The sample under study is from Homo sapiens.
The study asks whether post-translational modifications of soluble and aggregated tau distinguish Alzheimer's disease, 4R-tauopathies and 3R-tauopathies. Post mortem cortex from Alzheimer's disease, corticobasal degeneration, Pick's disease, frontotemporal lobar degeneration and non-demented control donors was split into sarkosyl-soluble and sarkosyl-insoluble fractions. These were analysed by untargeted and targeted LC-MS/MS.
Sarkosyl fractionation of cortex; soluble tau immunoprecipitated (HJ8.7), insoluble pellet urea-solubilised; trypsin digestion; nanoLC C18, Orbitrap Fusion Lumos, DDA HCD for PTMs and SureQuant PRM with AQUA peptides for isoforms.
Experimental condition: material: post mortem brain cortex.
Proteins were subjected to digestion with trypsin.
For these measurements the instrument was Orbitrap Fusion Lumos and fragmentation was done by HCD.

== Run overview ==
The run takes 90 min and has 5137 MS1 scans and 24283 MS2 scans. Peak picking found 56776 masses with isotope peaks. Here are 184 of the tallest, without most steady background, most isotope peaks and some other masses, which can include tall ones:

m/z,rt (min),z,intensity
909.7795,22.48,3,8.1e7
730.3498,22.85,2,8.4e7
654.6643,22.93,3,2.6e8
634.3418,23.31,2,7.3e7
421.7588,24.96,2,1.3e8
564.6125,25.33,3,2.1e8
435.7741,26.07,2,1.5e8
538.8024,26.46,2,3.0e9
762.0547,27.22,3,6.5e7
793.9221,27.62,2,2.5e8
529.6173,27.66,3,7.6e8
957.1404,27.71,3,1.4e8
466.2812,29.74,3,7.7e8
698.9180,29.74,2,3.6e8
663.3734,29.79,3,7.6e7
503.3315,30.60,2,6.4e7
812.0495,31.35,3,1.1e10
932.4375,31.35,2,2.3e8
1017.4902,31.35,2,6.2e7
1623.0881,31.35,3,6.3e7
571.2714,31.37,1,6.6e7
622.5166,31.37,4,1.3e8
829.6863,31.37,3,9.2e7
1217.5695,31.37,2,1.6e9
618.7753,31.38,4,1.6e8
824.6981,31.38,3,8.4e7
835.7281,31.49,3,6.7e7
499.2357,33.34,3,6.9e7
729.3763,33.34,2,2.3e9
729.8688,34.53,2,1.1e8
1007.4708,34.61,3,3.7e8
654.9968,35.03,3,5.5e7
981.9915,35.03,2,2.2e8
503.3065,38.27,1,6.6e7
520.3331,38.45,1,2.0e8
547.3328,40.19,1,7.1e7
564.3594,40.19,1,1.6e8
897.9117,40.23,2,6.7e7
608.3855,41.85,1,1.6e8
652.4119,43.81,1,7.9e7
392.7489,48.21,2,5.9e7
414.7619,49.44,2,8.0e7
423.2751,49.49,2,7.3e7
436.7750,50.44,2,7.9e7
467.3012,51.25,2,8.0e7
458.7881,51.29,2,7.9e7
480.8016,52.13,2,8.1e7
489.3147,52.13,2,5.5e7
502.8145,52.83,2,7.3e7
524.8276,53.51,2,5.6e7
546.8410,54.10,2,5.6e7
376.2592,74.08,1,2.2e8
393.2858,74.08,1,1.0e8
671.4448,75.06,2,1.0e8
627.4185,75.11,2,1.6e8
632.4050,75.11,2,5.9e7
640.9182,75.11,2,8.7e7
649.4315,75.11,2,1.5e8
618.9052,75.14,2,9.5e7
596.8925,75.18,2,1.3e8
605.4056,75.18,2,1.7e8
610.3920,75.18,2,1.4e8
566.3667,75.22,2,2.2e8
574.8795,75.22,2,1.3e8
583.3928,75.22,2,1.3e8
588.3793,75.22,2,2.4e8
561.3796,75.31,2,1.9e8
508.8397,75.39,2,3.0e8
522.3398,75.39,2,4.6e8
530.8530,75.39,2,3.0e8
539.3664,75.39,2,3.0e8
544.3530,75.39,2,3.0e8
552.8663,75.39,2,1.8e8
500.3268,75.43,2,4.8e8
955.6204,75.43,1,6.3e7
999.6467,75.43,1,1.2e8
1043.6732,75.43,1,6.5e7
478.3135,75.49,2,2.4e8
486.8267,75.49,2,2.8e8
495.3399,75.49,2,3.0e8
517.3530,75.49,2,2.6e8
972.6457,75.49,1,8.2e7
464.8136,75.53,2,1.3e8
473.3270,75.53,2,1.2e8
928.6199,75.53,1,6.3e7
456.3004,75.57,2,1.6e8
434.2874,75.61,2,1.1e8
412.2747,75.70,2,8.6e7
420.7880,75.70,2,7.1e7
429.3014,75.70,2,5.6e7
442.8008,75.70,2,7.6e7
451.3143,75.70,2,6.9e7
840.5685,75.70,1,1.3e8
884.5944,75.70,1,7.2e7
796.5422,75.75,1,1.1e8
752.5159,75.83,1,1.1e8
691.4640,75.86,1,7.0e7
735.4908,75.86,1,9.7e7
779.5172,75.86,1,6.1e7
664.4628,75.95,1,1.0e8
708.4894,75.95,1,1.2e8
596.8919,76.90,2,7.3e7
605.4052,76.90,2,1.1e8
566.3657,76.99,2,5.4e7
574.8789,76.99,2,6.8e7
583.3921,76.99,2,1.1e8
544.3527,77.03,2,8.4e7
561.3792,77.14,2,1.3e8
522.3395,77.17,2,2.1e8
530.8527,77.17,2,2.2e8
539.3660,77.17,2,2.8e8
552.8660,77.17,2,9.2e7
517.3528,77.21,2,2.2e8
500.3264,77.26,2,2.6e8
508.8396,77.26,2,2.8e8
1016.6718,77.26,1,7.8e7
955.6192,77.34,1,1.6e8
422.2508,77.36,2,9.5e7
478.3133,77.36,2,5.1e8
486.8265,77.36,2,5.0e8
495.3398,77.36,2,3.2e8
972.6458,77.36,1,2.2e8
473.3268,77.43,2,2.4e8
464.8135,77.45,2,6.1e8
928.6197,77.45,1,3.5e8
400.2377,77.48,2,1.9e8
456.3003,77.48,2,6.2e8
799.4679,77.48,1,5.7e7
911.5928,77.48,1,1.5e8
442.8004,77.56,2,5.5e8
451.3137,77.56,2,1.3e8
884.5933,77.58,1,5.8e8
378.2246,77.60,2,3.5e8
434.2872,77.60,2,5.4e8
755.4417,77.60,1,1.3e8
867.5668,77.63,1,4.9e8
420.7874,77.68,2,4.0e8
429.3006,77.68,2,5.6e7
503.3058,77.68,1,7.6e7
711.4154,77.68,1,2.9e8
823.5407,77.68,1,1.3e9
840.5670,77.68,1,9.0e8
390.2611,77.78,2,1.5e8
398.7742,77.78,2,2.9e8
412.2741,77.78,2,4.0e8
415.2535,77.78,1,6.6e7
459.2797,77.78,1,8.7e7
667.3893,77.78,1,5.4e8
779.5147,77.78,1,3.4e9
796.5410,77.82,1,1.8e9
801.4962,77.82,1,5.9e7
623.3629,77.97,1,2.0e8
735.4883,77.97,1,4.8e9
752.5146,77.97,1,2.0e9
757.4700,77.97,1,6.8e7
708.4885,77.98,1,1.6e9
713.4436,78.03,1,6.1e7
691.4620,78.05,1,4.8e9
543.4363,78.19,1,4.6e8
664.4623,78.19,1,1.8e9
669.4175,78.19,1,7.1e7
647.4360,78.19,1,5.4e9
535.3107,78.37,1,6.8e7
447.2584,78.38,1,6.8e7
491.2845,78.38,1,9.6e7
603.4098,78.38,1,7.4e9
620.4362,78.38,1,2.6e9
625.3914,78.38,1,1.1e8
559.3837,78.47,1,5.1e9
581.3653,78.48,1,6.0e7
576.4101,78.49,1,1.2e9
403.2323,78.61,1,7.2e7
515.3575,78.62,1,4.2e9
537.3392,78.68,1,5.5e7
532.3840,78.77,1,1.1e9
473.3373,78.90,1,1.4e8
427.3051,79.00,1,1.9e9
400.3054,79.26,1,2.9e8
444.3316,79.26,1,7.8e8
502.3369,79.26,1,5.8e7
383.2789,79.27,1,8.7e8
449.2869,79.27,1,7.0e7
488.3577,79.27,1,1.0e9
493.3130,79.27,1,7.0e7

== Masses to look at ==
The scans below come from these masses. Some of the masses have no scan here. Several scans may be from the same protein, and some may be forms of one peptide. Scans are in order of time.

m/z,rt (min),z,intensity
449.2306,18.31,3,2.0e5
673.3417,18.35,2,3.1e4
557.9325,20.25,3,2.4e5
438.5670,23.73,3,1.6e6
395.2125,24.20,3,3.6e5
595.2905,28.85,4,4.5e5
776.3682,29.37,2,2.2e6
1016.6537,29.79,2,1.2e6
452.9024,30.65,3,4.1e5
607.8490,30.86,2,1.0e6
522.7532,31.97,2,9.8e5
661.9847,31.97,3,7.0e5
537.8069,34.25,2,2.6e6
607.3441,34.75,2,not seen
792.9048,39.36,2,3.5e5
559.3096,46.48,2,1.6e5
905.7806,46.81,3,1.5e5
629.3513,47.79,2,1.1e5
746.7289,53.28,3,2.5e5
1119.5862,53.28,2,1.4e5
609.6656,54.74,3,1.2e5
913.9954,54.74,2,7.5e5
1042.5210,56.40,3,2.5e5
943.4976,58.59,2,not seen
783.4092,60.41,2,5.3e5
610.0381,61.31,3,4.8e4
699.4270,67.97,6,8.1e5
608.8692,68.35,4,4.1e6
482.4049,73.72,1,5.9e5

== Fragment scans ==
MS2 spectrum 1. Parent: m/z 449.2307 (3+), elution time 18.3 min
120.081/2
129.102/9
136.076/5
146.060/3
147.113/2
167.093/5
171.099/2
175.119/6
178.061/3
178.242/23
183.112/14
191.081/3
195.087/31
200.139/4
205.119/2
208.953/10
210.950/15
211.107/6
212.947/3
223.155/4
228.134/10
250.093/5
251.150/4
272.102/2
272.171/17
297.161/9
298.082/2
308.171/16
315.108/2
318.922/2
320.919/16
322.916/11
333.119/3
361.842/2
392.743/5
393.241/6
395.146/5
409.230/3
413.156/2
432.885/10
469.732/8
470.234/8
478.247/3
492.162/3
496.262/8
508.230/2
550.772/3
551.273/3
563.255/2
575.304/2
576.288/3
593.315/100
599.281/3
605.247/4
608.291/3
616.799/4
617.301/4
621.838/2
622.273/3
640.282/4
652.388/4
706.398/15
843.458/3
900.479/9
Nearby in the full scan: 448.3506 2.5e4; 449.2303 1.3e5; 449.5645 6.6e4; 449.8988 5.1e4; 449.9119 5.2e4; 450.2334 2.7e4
Peak labels:
mz,ion
175.119,y1
272.171,y2
409.230,y3
205.119,y3²⁺
496.262,y4
593.315,y5
297.161,y5²⁺
706.398,y6
843.458,y7
900.479,y8
616.799,y10²⁺
228.134,b2
640.282,b5
478.247,y4-H2O
575.304,y5-H2O
576.288,y5-NH3
550.772,y9-H2O²⁺
608.291,y10-NH3²⁺
211.107,b2-NH3
622.273,b5-H2O
200.139,a2
167.093,GH-CO internal
195.087,GH internal
223.155,HI-CO internal
251.150,HI internal
308.171,GHI internal
333.119,NW[+31.9898] internal
413.156,W[+31.9898]GH internal
551.273,y9-H2O²⁺ isotope
617.301,y10²⁺ isotope
Potential peptides:
1. LNW[+31.9898]GHIPSHPR (high, 90%)

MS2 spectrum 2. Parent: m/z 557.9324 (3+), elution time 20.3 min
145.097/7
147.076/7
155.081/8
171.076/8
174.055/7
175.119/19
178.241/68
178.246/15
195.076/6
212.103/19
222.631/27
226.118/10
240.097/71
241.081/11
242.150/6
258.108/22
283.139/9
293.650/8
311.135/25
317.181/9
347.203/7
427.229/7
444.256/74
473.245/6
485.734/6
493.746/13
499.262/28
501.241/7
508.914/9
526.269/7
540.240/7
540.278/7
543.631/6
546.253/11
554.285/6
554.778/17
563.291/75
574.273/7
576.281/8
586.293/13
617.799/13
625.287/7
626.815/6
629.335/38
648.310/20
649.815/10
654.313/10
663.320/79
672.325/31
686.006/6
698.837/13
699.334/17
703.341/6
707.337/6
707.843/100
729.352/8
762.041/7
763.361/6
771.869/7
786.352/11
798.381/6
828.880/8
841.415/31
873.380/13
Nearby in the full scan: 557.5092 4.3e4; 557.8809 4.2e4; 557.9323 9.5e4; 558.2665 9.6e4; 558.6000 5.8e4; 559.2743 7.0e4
Peak labels:
mz,ion
175.119,y1
347.203,y3
444.256,y4
222.631,y4²⁺
629.335,y6
841.415,y8
499.262,y9²⁺
563.291,y10²⁺
672.325,y11²⁺
707.843,y12²⁺
771.869,y13²⁺
258.108,b2
427.229,y4-NH3
554.285,y10-H2O²⁺
554.778,y10-NH3²⁺
663.320,y11-H2O²⁺
698.837,y12-H2O²⁺
699.334,y12-NH3²⁺
763.361,y13-NH3²⁺
240.097,b2-H2O
241.081,b2-NH3
311.135,b3-H2O
226.118,QP internal
283.139,GQP internal
574.273,AW[+31.9898]QR internal
Potential peptides:
1. EQAW[+31.9898]QRPDGQPATR (high, 90%)

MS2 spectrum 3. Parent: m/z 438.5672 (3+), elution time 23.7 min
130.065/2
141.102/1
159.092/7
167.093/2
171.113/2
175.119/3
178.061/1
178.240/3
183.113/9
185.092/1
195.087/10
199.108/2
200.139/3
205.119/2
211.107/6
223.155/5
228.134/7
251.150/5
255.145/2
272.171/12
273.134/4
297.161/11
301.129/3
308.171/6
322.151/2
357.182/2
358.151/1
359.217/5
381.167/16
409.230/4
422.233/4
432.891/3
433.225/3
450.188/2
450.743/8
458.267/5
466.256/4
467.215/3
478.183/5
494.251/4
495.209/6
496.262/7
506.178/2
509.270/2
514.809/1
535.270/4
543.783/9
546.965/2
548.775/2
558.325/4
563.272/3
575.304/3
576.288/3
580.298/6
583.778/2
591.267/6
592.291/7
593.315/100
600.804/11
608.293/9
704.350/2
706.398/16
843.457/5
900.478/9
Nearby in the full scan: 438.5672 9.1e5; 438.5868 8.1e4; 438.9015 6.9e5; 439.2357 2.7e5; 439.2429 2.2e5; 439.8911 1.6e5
Against scan 1, this peptide measures about 31.99 Da lighter. Shared peaks include that scan's y3, y3²⁺, y4, y5, y5²⁺, y6, y7 and y8. Shifted by that mass, divided by the ion's charge: scan 1's b5 to 608.293, y10²⁺ to 600.804.
Peak labels:
mz,ion
175.119,y1
272.171,y2
409.230,y3
205.119,y3²⁺
496.262,y4
593.315,y5
297.161,y5²⁺
706.398,y6
843.457,y7
422.233,y7²⁺
900.478,y8
450.743,y8²⁺
543.783,y9²⁺
600.804,y10²⁺
228.134,b2
608.293,b5
255.145,y2-NH3
575.304,y5-H2O
576.288,y5-NH3
535.270,y9-NH3²⁺
592.291,y10-NH3²⁺
211.107,b2-NH3
591.267,b5-NH3
704.350,b6-NH3
200.139,a2
580.298,a5
432.891,precursor-NH3³⁺
167.093,GH-CO internal
185.092,PS internal
195.087,GH internal
223.155,HI-CO internal
251.150,HI internal
273.134,NW-CO internal
301.129,NW internal
308.171,GHI internal
322.151,PSH internal
358.151,NWG internal
381.167,WGH internal
494.251,WGHI internal
495.209,NWGH internal
159.092,immonium W
433.225,precursor-NH3³⁺ isotope
Potential peptides:
1. LNWGHIPSHPR (very high, 99%)

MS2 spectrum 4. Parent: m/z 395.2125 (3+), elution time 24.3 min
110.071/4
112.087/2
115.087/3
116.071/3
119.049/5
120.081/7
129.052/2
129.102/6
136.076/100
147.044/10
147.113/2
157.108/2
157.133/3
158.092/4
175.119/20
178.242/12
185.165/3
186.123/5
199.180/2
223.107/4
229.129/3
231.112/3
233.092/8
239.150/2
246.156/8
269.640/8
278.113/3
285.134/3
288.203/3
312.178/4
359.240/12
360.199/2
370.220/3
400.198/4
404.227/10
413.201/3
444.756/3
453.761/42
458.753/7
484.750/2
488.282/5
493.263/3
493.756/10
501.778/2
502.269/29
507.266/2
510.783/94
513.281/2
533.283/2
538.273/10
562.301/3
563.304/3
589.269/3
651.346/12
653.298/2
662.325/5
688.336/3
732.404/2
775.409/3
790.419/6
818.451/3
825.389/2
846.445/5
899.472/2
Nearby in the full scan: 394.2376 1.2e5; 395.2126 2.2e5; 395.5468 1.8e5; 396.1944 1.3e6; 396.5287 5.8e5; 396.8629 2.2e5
Peak labels:
mz,ion
175.119,y1
246.156,y2
359.240,y3
488.282,y4
651.346,y5
404.227,y6²⁺
453.761,y7²⁺
510.783,y8²⁺
278.113,b2
533.283,b4
825.389,b6
413.201,b6²⁺
157.108,y1-H2O
158.092,y1-NH3
229.129,y2-NH3
790.419,y6-NH3
444.756,y7-H2O²⁺
501.778,y8-H2O²⁺
502.269,y8-NH3²⁺
370.220,NVR internal
562.301,RYEL internal
112.087,immonium R-NH3
136.076,immonium Y
Potential peptides:
1. YNVRYELAR (very high, 99%)

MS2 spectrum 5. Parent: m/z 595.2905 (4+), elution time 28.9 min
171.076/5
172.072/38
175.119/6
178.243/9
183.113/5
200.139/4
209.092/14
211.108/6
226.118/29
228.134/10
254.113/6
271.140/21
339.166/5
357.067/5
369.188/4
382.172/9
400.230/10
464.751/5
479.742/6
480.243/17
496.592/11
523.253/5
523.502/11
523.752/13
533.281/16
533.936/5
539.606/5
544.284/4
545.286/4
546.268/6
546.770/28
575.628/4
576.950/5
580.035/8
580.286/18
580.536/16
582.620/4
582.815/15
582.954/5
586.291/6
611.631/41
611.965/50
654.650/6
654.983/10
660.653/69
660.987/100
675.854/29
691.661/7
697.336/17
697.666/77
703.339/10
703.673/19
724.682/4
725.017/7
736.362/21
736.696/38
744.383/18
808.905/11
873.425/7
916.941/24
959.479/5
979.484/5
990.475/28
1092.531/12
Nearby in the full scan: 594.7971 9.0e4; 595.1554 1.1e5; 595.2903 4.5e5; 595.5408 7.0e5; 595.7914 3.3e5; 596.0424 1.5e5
Peak labels:
mz,ion
175.119,y1
400.230,y7²⁺
464.751,y8²⁺
533.281,y9²⁺
582.815,y10²⁺
675.854,y11²⁺
744.383,y12²⁺
496.592,y12³⁺
808.905,y13²⁺
539.606,y13³⁺
873.425,y14²⁺
582.620,y14³⁺
916.941,y15²⁺
611.631,y15³⁺
990.475,y16²⁺
660.653,y16³⁺
703.339,y17³⁺
736.362,y18³⁺
172.072,b1
271.140,b2
546.268,b4
254.113,b2-NH3
382.172,b3-NH3
200.139,VQ-CO internal
228.134,VQ internal
582.954,y14³⁺ isotope
611.965,y15³⁺ isotope
660.987,y16³⁺ isotope
703.673,y17³⁺ isotope
736.696,y18³⁺ isotope
Potential peptides:
1. [+43.0058]-QVQFSEEHWVHESGRPVQR (moderate, 75%)

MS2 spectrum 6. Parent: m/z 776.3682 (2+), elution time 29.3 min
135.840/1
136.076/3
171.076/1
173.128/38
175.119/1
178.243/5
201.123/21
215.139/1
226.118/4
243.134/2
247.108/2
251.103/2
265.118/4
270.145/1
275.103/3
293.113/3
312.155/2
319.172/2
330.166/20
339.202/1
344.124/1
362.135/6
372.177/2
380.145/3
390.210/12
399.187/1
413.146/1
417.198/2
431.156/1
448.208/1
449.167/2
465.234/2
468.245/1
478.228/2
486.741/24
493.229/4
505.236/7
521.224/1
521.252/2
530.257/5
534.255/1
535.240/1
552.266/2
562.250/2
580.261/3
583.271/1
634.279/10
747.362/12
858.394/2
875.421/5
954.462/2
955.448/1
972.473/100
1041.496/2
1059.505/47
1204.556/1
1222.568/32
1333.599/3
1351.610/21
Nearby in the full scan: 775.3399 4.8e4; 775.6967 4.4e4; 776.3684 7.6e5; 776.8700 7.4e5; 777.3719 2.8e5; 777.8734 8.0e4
Peak labels:
mz,ion
175.119,y1
319.172,y3
390.210,y4
505.236,y5
634.279,y6
747.362,y7
875.421,y8
972.473,y9
486.741,y9²⁺
1059.505,y10
530.257,y10²⁺
1222.568,y11
1351.610,y12
201.123,b2
330.166,b3
493.229,b4
580.261,b5
858.394,y8-NH3
954.462,y9-H2O
955.448,y9-NH3
478.228,y9-NH3²⁺
1041.496,y10-H2O
521.252,y10-H2O²⁺
1204.556,y11-H2O
1333.599,y12-H2O
312.155,b3-H2O
562.250,b5-H2O
173.128,a2
465.234,a4
552.266,a5
215.139,IE-CO internal
226.118,PQ internal
243.134,IE internal
251.103,YS internal
265.118,EY-CO internal
275.103,EY-H2O internal
293.113,EY internal
339.202,PQL internal
362.135,EYS-H2O internal
380.145,EYS internal
468.245,PQLE internal
583.271,PQLED internal
136.076,immonium Y
Potential peptides:
1. SIEYSPQLEDAGSR (very high, 99%)

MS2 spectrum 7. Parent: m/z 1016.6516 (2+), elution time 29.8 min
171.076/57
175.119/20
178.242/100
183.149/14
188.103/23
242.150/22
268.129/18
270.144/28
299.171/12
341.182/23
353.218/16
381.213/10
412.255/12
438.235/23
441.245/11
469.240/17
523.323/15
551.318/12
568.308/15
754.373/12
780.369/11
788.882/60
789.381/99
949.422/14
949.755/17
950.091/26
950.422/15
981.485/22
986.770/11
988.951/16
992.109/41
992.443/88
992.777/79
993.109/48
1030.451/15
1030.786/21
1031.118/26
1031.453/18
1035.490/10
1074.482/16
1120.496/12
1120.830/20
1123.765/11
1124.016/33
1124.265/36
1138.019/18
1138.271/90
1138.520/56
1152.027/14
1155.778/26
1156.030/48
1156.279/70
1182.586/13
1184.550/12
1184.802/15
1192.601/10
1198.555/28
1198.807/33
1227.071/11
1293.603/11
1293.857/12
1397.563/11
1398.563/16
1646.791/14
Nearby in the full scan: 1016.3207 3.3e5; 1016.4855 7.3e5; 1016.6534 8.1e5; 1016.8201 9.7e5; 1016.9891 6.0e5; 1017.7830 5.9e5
Peak labels: -
Potential peptides: unassigned

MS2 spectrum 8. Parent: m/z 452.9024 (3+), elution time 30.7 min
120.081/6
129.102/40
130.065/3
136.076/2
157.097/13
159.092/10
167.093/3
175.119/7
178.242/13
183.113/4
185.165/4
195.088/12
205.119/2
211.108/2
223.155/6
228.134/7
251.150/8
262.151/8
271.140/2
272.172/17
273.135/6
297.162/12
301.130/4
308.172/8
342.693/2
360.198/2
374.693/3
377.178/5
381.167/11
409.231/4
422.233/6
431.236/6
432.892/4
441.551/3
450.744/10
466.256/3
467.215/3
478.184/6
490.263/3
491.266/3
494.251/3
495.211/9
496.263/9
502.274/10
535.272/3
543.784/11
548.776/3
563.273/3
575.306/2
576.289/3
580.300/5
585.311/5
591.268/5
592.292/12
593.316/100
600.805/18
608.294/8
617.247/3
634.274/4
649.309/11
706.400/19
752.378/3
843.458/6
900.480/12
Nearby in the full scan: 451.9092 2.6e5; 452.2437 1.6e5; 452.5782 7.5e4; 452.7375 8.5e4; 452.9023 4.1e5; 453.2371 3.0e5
Against scan 3, the neutral mass is about 43.01 Da heavier. Shared peaks include that scan's y5²⁺, y6, y7, y7²⁺, y8, y8²⁺, y9²⁺ and y10²⁺. Shifted by that mass: scan 3's b2 to 271.140.
Peak labels:
mz,ion
175.119,y1
272.172,y2
409.231,y3
205.119,y3²⁺
496.263,y4
593.316,y5
297.162,y5²⁺
706.400,y6
843.458,y7
422.233,y7²⁺
900.480,y8
450.744,y8²⁺
543.784,y9²⁺
600.805,y10²⁺
157.097,b1
271.140,b2
575.306,y5-H2O
576.289,y5-NH3
535.272,y9-NH3²⁺
592.292,y10-NH3²⁺
634.274,b5-NH3
129.102,a1
167.093,GH-CO internal
195.088,GH internal
223.155,HI-CO internal
251.150,HI internal
273.135,NW-CO internal
301.130,NW internal
308.172,GHI internal
381.167,WGH internal
494.251,WGHI internal
495.211,NWGH internal
159.092,immonium W
Potential peptides:
1. [+43.0058]-LNWGHIPSHPR (high, 90%)

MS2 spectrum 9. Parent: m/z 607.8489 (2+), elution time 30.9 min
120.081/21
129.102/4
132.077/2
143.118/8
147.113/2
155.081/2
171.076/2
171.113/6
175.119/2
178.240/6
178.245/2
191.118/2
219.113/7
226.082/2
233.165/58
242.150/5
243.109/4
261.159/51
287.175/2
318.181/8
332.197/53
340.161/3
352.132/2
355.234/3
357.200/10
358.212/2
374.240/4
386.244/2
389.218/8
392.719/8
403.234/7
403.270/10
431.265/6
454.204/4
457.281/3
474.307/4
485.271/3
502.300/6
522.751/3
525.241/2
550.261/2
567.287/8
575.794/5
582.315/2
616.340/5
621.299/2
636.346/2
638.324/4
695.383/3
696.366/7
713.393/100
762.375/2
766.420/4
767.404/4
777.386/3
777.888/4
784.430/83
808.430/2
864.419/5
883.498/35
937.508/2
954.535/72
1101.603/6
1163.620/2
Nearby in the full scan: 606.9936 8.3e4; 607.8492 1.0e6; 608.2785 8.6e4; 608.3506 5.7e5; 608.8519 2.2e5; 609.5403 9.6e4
Peak labels:
mz,ion
147.113,y1
374.240,y3
616.340,y5
357.200,y6²⁺
784.430,y7
392.719,y7²⁺
883.498,y8
954.535,y9
1101.603,y10
261.159,b2
332.197,b3
431.265,b4
502.300,b5
713.393,b7
129.102,y1-H2O
485.271,y4-NH3
767.404,y7-NH3
937.508,y9-NH3
695.383,b7-H2O
696.366,b7-NH3
233.165,a2
403.270,a4
474.307,a5
143.118,AV-CO internal
171.113,AV internal
191.118,FA-CO internal
219.113,FA internal
242.150,AVA internal
243.109,NQ internal
318.181,FAV internal
340.161,PNQ internal
389.218,FAVA internal
454.204,PNQN internal
567.287,PNQNL internal
120.081,immonium F
Potential peptides:
1. LFAVAPNQNLK (very high, 99%)

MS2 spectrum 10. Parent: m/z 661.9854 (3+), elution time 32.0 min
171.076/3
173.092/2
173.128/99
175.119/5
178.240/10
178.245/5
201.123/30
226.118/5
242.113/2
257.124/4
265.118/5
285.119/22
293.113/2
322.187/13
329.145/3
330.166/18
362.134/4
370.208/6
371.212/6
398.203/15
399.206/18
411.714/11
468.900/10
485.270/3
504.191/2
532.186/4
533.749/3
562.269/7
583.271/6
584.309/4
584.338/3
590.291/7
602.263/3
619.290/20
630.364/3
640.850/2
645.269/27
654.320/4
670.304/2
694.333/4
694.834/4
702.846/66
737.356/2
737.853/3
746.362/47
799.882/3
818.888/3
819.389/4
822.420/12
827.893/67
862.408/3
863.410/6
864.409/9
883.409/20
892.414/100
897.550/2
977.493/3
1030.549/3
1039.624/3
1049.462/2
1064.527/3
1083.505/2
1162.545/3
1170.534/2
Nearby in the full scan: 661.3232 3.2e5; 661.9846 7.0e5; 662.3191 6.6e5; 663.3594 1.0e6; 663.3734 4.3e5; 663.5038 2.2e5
Compared with scan 6, this peptide measures about 432.21 Da heavier. The peaks in common include that scan's b2, b3 and y1. Shifted by that mass, divided by the ion's charge: scan 6's y4 to 822.420 (y7 here), y9²⁺ to 702.846 (y12²⁺ here), y10²⁺ to 746.362 (y13²⁺ here).
Peak labels:
mz,ion
175.119,y1
322.187,y2
226.118,y3²⁺
822.420,y7
411.714,y7²⁺
533.749,y9²⁺
590.291,y10²⁺
654.320,y11²⁺
702.846,y12²⁺
746.362,y13²⁺
827.893,y14²⁺
892.414,y15²⁺
201.123,b2
330.166,b3
1049.462,y9-NH3
694.333,y12-NH3²⁺
737.356,y13-H2O²⁺
737.853,y13-NH3²⁺
818.888,y14-H2O²⁺
819.389,y14-NH3²⁺
883.409,y15-H2O²⁺
173.128,a2
265.118,EY-CO internal
293.113,EY internal
583.271,PQLED internal
694.834,y12-NH3²⁺ isotope
Potential peptides:
1. SIEYSPQLEDAGSREFR (very high, 99%)

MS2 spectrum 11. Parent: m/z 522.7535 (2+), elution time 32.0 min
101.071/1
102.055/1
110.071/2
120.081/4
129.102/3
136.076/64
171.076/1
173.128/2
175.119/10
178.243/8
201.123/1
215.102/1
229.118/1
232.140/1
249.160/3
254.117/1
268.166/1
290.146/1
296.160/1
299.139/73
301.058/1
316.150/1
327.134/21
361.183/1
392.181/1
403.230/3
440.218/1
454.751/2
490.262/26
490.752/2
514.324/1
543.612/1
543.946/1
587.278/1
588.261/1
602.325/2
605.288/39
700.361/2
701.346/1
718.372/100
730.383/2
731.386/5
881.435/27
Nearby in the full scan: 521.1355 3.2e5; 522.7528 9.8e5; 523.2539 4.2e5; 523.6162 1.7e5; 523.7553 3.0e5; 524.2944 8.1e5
Peak labels:
mz,ion
175.119,y1
290.146,y2
403.230,y3
490.262,y4
605.288,y5
718.372,y6
881.435,y7
327.134,b2
440.218,b3
587.278,y5-H2O
588.261,y5-NH3
700.361,y6-H2O
701.346,y6-NH3
299.139,a2
173.128,SL-CO internal
201.123,SL internal
229.118,LD internal
316.150,LDS internal
392.181,YLD internal
136.076,immonium Y
Potential peptides:
1. YYLDSLDR (very high, 99%)

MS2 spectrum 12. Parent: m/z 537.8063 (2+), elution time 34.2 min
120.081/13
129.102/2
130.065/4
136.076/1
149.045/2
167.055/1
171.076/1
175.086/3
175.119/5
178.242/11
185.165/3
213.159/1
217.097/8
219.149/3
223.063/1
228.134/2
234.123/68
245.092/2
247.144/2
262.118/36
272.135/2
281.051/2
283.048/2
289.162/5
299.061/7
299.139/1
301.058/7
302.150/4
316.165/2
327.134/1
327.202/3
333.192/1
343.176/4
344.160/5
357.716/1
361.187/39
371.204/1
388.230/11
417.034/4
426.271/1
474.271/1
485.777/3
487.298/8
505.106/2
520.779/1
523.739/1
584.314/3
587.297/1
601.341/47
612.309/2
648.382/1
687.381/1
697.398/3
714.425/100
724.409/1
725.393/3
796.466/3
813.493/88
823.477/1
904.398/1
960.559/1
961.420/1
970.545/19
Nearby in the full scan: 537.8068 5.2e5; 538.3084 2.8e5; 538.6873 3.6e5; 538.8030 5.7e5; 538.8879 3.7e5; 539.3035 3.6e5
Peak labels:
mz,ion
175.119,y1
289.162,y2
388.230,y3
487.298,y4
601.341,y5
714.425,y6
357.716,y6²⁺
813.493,y7
960.559,y8
262.118,b2
361.187,b3
474.271,b4
687.381,b6
272.135,y2-NH3
371.204,y3-NH3
584.314,y5-NH3
697.398,y6-NH3
796.466,y7-NH3
245.092,b2-NH3
343.176,b3-H2O
344.160,b3-NH3
234.123,a2
333.192,a3
185.165,VI-CO internal
213.159,VI internal
219.149,FV-CO internal
228.134,IN internal
247.144,FV internal
327.202,VIN internal
426.271,VINV internal
120.081,immonium F
Potential peptides:
1. NFVINVVNR (very high, 99%)

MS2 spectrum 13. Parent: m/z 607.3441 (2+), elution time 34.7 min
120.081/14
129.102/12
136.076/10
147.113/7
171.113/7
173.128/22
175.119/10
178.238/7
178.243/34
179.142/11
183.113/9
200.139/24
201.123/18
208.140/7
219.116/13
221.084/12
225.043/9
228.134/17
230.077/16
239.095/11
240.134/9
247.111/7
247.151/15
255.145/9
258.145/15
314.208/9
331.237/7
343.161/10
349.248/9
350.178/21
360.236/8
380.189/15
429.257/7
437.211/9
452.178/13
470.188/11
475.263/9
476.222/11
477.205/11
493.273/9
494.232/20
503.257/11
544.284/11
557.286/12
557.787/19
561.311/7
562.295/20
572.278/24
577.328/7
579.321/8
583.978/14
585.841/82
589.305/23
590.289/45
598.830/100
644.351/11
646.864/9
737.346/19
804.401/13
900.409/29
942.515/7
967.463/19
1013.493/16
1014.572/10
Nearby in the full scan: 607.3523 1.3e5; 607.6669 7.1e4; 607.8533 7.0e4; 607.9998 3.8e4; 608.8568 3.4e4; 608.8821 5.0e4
Peak labels:
mz,ion
175.119,y1
644.351,y5
1014.572,y9
942.515,b8
255.145,y2-NH3
598.830,precursor-NH3²⁺
120.081,immonium F
Potential peptides:
1. [+43.0058]-RLGTVPQFPR (very low, 30%)

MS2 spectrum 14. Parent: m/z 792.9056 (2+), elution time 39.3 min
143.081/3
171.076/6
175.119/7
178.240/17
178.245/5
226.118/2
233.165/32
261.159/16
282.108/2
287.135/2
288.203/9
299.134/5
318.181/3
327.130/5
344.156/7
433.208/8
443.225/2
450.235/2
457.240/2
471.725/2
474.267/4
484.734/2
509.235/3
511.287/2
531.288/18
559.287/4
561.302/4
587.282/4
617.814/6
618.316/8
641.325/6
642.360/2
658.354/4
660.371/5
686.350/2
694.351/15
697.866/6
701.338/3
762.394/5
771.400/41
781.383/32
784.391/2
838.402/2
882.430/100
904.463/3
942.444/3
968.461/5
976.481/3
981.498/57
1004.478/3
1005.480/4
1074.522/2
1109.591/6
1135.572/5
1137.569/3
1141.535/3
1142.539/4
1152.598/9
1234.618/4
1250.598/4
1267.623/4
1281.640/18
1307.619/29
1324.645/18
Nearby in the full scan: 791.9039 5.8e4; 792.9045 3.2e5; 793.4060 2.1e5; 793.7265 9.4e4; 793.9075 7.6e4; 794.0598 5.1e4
Peak labels:
mz,ion
175.119,y1
288.203,y2
474.267,y4
531.288,y5
694.351,y6
781.383,y7
882.430,y8
981.498,y9
1152.598,y10
1267.623,y11
1324.645,y12
261.159,b2
318.181,b3
433.208,b4
457.240,y4-NH3
1135.572,y10-NH3
1250.598,y11-NH3
1307.619,y12-NH3
587.282,b5-NH3
686.350,b6-NH3
233.165,a2
784.391,precursor-NH3²⁺
287.135,DK[+43.0058] internal
344.156,GDK[+43.0058] internal
443.225,GDK[+43.0058]V internal
Potential peptides:
1. FLGDK[+43.0058]VTSYGGELR (high, 90%)

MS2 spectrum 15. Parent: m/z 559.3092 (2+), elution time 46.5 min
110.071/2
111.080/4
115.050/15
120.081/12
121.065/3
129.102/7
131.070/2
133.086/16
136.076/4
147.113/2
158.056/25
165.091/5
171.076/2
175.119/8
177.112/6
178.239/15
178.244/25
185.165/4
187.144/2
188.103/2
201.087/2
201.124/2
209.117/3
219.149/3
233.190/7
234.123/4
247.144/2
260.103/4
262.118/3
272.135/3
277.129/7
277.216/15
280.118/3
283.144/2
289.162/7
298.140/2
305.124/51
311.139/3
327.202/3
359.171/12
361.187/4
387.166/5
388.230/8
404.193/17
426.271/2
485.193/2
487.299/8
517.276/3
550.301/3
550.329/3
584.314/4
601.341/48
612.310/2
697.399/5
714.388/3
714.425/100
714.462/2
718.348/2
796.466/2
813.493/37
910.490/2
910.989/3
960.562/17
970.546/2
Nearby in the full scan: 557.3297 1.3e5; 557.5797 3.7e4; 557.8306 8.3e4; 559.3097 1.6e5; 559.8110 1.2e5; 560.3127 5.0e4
Compared with scan 12, this peptide measures about 43.01 Da heavier. The peaks in common include that scan's y1, y2, y3, y4, y5, y6, y7 and y8. Shifted by that mass: scan 12's b2 to 305.124, b3 to 404.193, b4 to 517.276.
Peak labels:
mz,ion
175.119,y1
289.162,y2
388.230,y3
487.299,y4
601.341,y5
714.425,y6
813.493,y7
960.562,y8
158.056,b1
305.124,b2
404.193,b3
517.276,b4
272.135,y2-NH3
584.314,y5-NH3
697.399,y6-NH3
796.466,y7-NH3
387.166,b3-NH3
277.129,a2
550.301,precursor-H2O²⁺
219.149,FV-CO internal
247.144,FV internal
327.202,VIN internal
426.271,VINV internal
120.081,immonium F
Potential peptides:
1. [+43.0058]-NFVINVVNR (high, 90%)

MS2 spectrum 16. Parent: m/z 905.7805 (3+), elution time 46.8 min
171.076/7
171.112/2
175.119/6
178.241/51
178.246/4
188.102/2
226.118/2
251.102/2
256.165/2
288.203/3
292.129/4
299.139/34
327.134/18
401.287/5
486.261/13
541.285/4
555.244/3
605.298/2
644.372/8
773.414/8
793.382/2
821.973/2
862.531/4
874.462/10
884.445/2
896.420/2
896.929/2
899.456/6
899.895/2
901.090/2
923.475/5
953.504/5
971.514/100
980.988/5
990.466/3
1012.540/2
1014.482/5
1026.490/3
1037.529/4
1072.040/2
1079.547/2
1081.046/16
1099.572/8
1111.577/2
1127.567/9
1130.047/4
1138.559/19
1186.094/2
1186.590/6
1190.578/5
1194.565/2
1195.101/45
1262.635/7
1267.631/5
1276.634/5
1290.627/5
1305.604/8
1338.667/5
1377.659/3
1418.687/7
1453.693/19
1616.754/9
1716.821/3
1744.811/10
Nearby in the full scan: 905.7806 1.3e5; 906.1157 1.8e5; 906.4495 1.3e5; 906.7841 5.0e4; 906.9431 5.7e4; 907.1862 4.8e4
Peak labels:
mz,ion
175.119,y1
288.203,y2
401.287,y3
644.372,y5
773.414,y6
874.462,y7
971.514,y8
486.261,y8²⁺
1099.572,y9
1262.635,y10
1377.659,y11
923.475,y16²⁺
980.988,y17²⁺
1037.529,y18²⁺
1081.046,y19²⁺
1138.559,y20²⁺
1195.101,y21²⁺
1276.634,y22²⁺
327.134,b2
555.244,b4
1026.490,b8
1267.631,b11
1338.667,b12
1453.693,b13
1616.754,b14
1744.811,b15
953.504,y8-H2O
541.285,y9-H2O²⁺
1072.040,y19-H2O²⁺
1130.047,y20-NH3²⁺
1186.094,y21-H2O²⁺
1186.590,y21-NH3²⁺
299.139,a2
1716.821,a15
171.112,IG internal
226.118,QP internal
292.129,YQ internal
Potential peptides:
1. YYLDSLDRIGAADYQPTEQDILR (very high, 99%)

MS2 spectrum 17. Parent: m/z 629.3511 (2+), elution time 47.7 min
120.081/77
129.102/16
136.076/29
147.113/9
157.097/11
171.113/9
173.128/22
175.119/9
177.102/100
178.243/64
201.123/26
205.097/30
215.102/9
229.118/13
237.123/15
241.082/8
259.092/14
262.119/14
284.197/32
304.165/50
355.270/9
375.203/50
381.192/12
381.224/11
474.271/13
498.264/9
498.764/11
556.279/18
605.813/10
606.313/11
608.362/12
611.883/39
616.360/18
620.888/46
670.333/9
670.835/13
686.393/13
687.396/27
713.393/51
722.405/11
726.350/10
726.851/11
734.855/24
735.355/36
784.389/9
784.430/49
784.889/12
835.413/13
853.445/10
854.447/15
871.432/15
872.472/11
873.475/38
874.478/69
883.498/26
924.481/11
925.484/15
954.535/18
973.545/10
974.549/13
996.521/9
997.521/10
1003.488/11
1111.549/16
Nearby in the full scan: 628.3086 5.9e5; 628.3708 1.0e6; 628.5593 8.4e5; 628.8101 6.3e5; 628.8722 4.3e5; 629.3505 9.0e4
Against scan 9, this peptide measures about 43.00 Da heavier. The peaks in common include scan 9's y1, y7, y8 and y9. Moved by the same mass: scan 9's b2 to 304.165, b3 to 375.203, b4 to 474.271.
Peak labels:
mz,ion
147.113,y1
713.393,y6
784.430,y7
883.498,y8
954.535,y9
157.097,b1
304.165,b2
375.203,b3
474.271,b4
129.102,a1
120.081,immonium F
Potential peptides:
1. [+43.0058]-LFAVAPNQNLK (high, 85%)

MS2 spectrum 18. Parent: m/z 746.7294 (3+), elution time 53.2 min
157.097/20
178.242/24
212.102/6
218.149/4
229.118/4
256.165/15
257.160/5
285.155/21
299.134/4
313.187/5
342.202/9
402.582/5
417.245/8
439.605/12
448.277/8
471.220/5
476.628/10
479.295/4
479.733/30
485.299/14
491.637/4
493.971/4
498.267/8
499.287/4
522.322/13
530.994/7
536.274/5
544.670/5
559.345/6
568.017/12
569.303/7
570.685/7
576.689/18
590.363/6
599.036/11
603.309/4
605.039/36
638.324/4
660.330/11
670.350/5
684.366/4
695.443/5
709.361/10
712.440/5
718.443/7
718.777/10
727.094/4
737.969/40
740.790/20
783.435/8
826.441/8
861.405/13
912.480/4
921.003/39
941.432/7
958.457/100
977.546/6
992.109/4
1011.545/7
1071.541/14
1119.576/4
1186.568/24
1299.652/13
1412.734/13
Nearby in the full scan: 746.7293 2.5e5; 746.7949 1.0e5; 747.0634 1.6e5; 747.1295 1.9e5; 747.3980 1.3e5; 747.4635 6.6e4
Peak labels:
mz,ion
218.149,y2
417.245,y4
603.309,y6
660.330,y7
861.405,y9
958.457,y10
479.733,y10²⁺
1071.541,y11
536.274,y11²⁺
1186.568,y12
1299.652,y13
1412.734,y14
157.097,b1
256.165,b2
313.187,b3
498.267,b5
569.303,b6
826.441,b9
941.432,y10-NH3
471.220,y10-NH3²⁺
638.324,b7-H2O
709.361,b8-H2O
212.102,PN internal
229.118,LD internal
285.155,VGQ internal
299.134,PNS internal
342.202,LLD internal
Potential peptides:
1. [+43.0058]-LVGQGASAVLLDLPNSGGEAQAK (high, 85%)

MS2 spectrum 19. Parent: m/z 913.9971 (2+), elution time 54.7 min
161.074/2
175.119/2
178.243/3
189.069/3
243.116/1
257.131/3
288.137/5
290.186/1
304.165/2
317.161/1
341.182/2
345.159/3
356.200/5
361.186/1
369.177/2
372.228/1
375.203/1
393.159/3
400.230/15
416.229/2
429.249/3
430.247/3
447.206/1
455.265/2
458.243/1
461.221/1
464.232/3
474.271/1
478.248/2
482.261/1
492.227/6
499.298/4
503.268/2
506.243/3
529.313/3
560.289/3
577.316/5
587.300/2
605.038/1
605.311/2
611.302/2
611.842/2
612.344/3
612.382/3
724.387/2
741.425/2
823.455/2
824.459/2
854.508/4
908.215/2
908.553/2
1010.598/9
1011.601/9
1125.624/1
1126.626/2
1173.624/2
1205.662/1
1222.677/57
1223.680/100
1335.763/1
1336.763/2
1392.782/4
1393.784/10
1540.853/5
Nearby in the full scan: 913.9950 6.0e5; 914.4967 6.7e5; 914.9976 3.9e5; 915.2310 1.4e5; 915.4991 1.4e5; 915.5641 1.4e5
Peak labels:
mz,ion
175.119,y1
400.230,y3
499.298,y4
612.382,y5
741.425,y6
854.508,y7
1010.598,y9
1125.624,y10
1222.677,y11
611.842,y11²⁺
1335.763,y12
1392.782,y13
189.069,b2
288.137,b3
492.227,b5
605.311,b6
587.300,b6-H2O
161.074,a2
464.232,a5
577.316,a6
304.165,VFG internal
369.177,PDGV internal
482.261,PDGVL internal
611.302,PDGVLE internal
1011.601,y9 isotope
Potential peptides:
1. GMVFGIPDGVLELVPQR (very high, 99%)

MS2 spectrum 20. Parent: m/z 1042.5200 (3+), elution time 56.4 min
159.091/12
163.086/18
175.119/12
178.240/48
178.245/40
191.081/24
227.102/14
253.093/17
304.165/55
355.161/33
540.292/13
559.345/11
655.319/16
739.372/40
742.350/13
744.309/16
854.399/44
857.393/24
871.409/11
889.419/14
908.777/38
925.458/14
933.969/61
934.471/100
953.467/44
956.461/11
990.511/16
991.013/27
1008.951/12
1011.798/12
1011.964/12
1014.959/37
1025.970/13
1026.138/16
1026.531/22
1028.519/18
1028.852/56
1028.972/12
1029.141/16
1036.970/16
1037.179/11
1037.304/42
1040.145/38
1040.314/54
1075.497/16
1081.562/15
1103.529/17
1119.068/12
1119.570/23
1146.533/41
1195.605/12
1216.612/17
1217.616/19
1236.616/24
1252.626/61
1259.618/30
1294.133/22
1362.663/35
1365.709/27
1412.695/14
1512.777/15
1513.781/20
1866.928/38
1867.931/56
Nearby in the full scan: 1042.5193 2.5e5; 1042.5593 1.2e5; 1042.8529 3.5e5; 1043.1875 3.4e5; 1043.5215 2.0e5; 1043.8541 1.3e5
Peak labels:
mz,ion
175.119,y1
739.372,y7
854.399,y8
953.467,y9
1081.562,y10
1195.605,y11
1252.626,y12
1365.709,y13
1512.777,y14
1866.928,y17
933.969,y17²⁺
990.511,y18²⁺
1119.068,y20²⁺
191.081,b1
304.165,b2
540.292,b4
655.319,b5
742.350,b6
889.419,b7
1075.497,b8
1146.533,b9
1259.618,b10
925.458,y17-NH3²⁺
871.409,b7-H2O
163.086,a1
227.102,PE internal
253.093,HD internal
355.161,PEQ internal
159.091,immonium W
934.471,y17²⁺ isotope
991.013,y18²⁺ isotope
1119.570,y20²⁺ isotope
1513.781,y14 isotope
1867.931,y17 isotope
Potential peptides:
1. [+43.0058]-FLVHDSFWALPEQFLGNKVDSYGGSLR (high, 90%)

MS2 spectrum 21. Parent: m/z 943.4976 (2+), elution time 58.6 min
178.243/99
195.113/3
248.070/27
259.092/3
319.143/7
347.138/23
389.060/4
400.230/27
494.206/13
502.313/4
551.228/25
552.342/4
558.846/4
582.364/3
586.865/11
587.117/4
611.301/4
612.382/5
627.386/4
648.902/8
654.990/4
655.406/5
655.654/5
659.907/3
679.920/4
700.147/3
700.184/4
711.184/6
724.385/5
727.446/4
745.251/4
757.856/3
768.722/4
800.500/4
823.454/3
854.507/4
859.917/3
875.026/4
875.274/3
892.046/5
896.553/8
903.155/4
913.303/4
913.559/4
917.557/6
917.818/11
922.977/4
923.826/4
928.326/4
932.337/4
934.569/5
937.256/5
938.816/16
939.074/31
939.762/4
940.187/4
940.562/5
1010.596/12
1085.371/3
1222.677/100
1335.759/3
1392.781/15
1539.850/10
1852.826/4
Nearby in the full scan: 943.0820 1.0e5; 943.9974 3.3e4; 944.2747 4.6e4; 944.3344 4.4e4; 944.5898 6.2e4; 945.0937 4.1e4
Against scan 19, this peptide measures about 59.00 Da heavier. Recurring here: that scan's y3, y5, y7, y9, y11, y12 and y13. Shifted by that mass: scan 19's b2 to 248.070, b3 to 347.138, b5 to 551.228.
Peak labels:
mz,ion
400.230,y3
612.382,y5
854.507,y7
1010.596,y9
1222.677,y11
1335.759,y12
1392.781,y13
1539.850,y14
248.070,b2
347.138,b3
494.206,b4
551.228,b5
319.143,a3
611.301,PDGVLE internal
Potential peptides:
1. [+43.0058]-GM[+15.9949]VFGIPDGVLELVPQR (high, 90%)

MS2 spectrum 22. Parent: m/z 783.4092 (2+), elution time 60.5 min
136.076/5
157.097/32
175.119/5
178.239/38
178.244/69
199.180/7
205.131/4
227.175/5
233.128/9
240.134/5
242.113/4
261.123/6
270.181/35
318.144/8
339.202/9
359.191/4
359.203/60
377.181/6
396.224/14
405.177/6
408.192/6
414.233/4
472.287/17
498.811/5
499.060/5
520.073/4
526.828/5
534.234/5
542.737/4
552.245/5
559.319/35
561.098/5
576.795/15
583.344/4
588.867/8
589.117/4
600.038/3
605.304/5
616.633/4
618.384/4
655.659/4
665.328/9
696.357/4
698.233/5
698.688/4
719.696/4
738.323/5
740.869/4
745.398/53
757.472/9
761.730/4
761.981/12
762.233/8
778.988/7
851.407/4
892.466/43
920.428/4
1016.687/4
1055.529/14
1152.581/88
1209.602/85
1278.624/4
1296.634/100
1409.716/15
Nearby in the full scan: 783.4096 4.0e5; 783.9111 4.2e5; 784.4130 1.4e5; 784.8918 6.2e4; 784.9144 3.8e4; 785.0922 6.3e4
Peak labels:
mz,ion
175.119,y1
359.203,y3
472.287,y4
559.319,y5
745.398,y6
892.466,y7
1055.529,y8
1152.581,y9
576.795,y9²⁺
1209.602,y10
605.304,y10²⁺
1296.634,y11
1409.716,y12
157.097,b1
270.181,b2
414.233,b4
1278.624,y11-H2O
696.357,y12-H2O²⁺
339.202,b3-H2O
396.224,b4-H2O
233.128,PY-CO internal
242.113,SGP internal
261.123,PY internal
318.144,GPY internal
405.177,SGPY internal
408.192,PYF internal
136.076,immonium Y
Potential peptides:
1. [+43.0058]-LLSGPYFWSLPSR (high, 85%)

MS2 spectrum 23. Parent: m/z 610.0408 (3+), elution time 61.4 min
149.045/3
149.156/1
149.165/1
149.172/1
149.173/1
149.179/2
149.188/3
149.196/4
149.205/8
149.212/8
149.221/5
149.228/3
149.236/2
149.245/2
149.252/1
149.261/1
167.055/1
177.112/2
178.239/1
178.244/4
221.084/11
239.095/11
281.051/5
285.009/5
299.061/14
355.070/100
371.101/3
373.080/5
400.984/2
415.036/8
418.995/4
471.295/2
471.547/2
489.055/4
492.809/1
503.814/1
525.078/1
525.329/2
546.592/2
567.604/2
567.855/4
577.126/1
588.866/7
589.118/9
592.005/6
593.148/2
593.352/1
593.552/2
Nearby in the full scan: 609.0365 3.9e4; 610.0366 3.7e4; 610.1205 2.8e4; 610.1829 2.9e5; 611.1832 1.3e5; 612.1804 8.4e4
Peak labels: -
Potential peptides: unknown

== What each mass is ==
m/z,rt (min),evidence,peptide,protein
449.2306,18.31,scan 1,LNW[+31.9898]GHIPSHPR,HSPG2
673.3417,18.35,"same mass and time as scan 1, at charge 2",LNW[+31.9898]GHIPSHPR,HSPG2
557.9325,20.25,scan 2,EQAW[+31.9898]QRPDGQPATR,HSPG2
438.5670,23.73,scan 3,LNWGHIPSHPR,HSPG2
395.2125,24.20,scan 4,YNVRYELAR,HSPG2
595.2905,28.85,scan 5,[+43.0058]-QVQFSEEHWVHESGRPVQR (uncertain),"HSPG2, if the peptide is right"
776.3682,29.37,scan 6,SIEYSPQLEDAGSR,HSPG2
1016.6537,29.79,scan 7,unknown,-
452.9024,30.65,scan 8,[+43.0058]-LNWGHIPSHPR,HSPG2
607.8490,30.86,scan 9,LFAVAPNQNLK,COL6A2
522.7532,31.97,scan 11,YYLDSLDR,GNAO1
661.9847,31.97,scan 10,SIEYSPQLEDAGSREFR,HSPG2
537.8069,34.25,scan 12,NFVINVVNR,COL6A2
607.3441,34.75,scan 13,[+43.0058]-RLGTVPQFPR (only a guess),"HSPG2, if the peptide is right"
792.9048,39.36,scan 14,FLGDK[+43.0058]VTSYGGELR,HSPG2
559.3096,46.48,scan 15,[+43.0058]-NFVINVVNR,COL6A2
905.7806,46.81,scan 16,YYLDSLDRIGAADYQPTEQDILR,GNAO1
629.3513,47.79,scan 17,[+43.0058]-LFAVAPNQNLK,COL6A2
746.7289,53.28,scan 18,[+43.0058]-LVGQGASAVLLDLPNSGGEAQAK,HSD17B10
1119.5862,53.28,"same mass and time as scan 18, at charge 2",[+43.0058]-LVGQGASAVLLDLPNSGGEAQAK,HSD17B10
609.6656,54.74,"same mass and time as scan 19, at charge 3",GMVFGIPDGVLELVPQR,HSPG2
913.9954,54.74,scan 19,GMVFGIPDGVLELVPQR,HSPG2
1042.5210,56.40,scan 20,[+43.0058]-FLVHDSFWALPEQFLGNKVDSYGGSLR,HSPG2
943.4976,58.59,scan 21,[+43.0058]-GM[+15.9949]VFGIPDGVLELVPQR,HSPG2
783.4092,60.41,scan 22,[+43.0058]-LLSGPYFWSLPSR,HSPG2
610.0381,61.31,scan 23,unknown,-
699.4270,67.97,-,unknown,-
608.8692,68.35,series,"probably a PEG-type polymer or detergent, one of a series with steps of C2H4O",-
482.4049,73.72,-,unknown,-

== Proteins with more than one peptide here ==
- Scans 1, 2, 3, 4, 6, 8, 10, 14, 19, 20, 21 and 22: 9 peptides of Basement membrane-specific heparan sulfate proteoglycan core protein (HSPG2, P98160). These scans cover residues 93-109, 442-452, 486-502, 589-624, 984-1010 and 1061-1074 of its 4391 residues. Scans 5 and 13 may belong here too.
- Scans 9, 12, 15 and 17: 2 peptides of Collagen alpha-2(VI) chain (COL6A2, P12110). These scans cover residues 187-197 and 636-644 of its 1019 residues.
- Scans 11 and 16: 2 peptides of Guanine nucleotide-binding protein G(o) subunit alpha (GNAO1, P09471). These scans cover residues 155-177 of its 354 residues.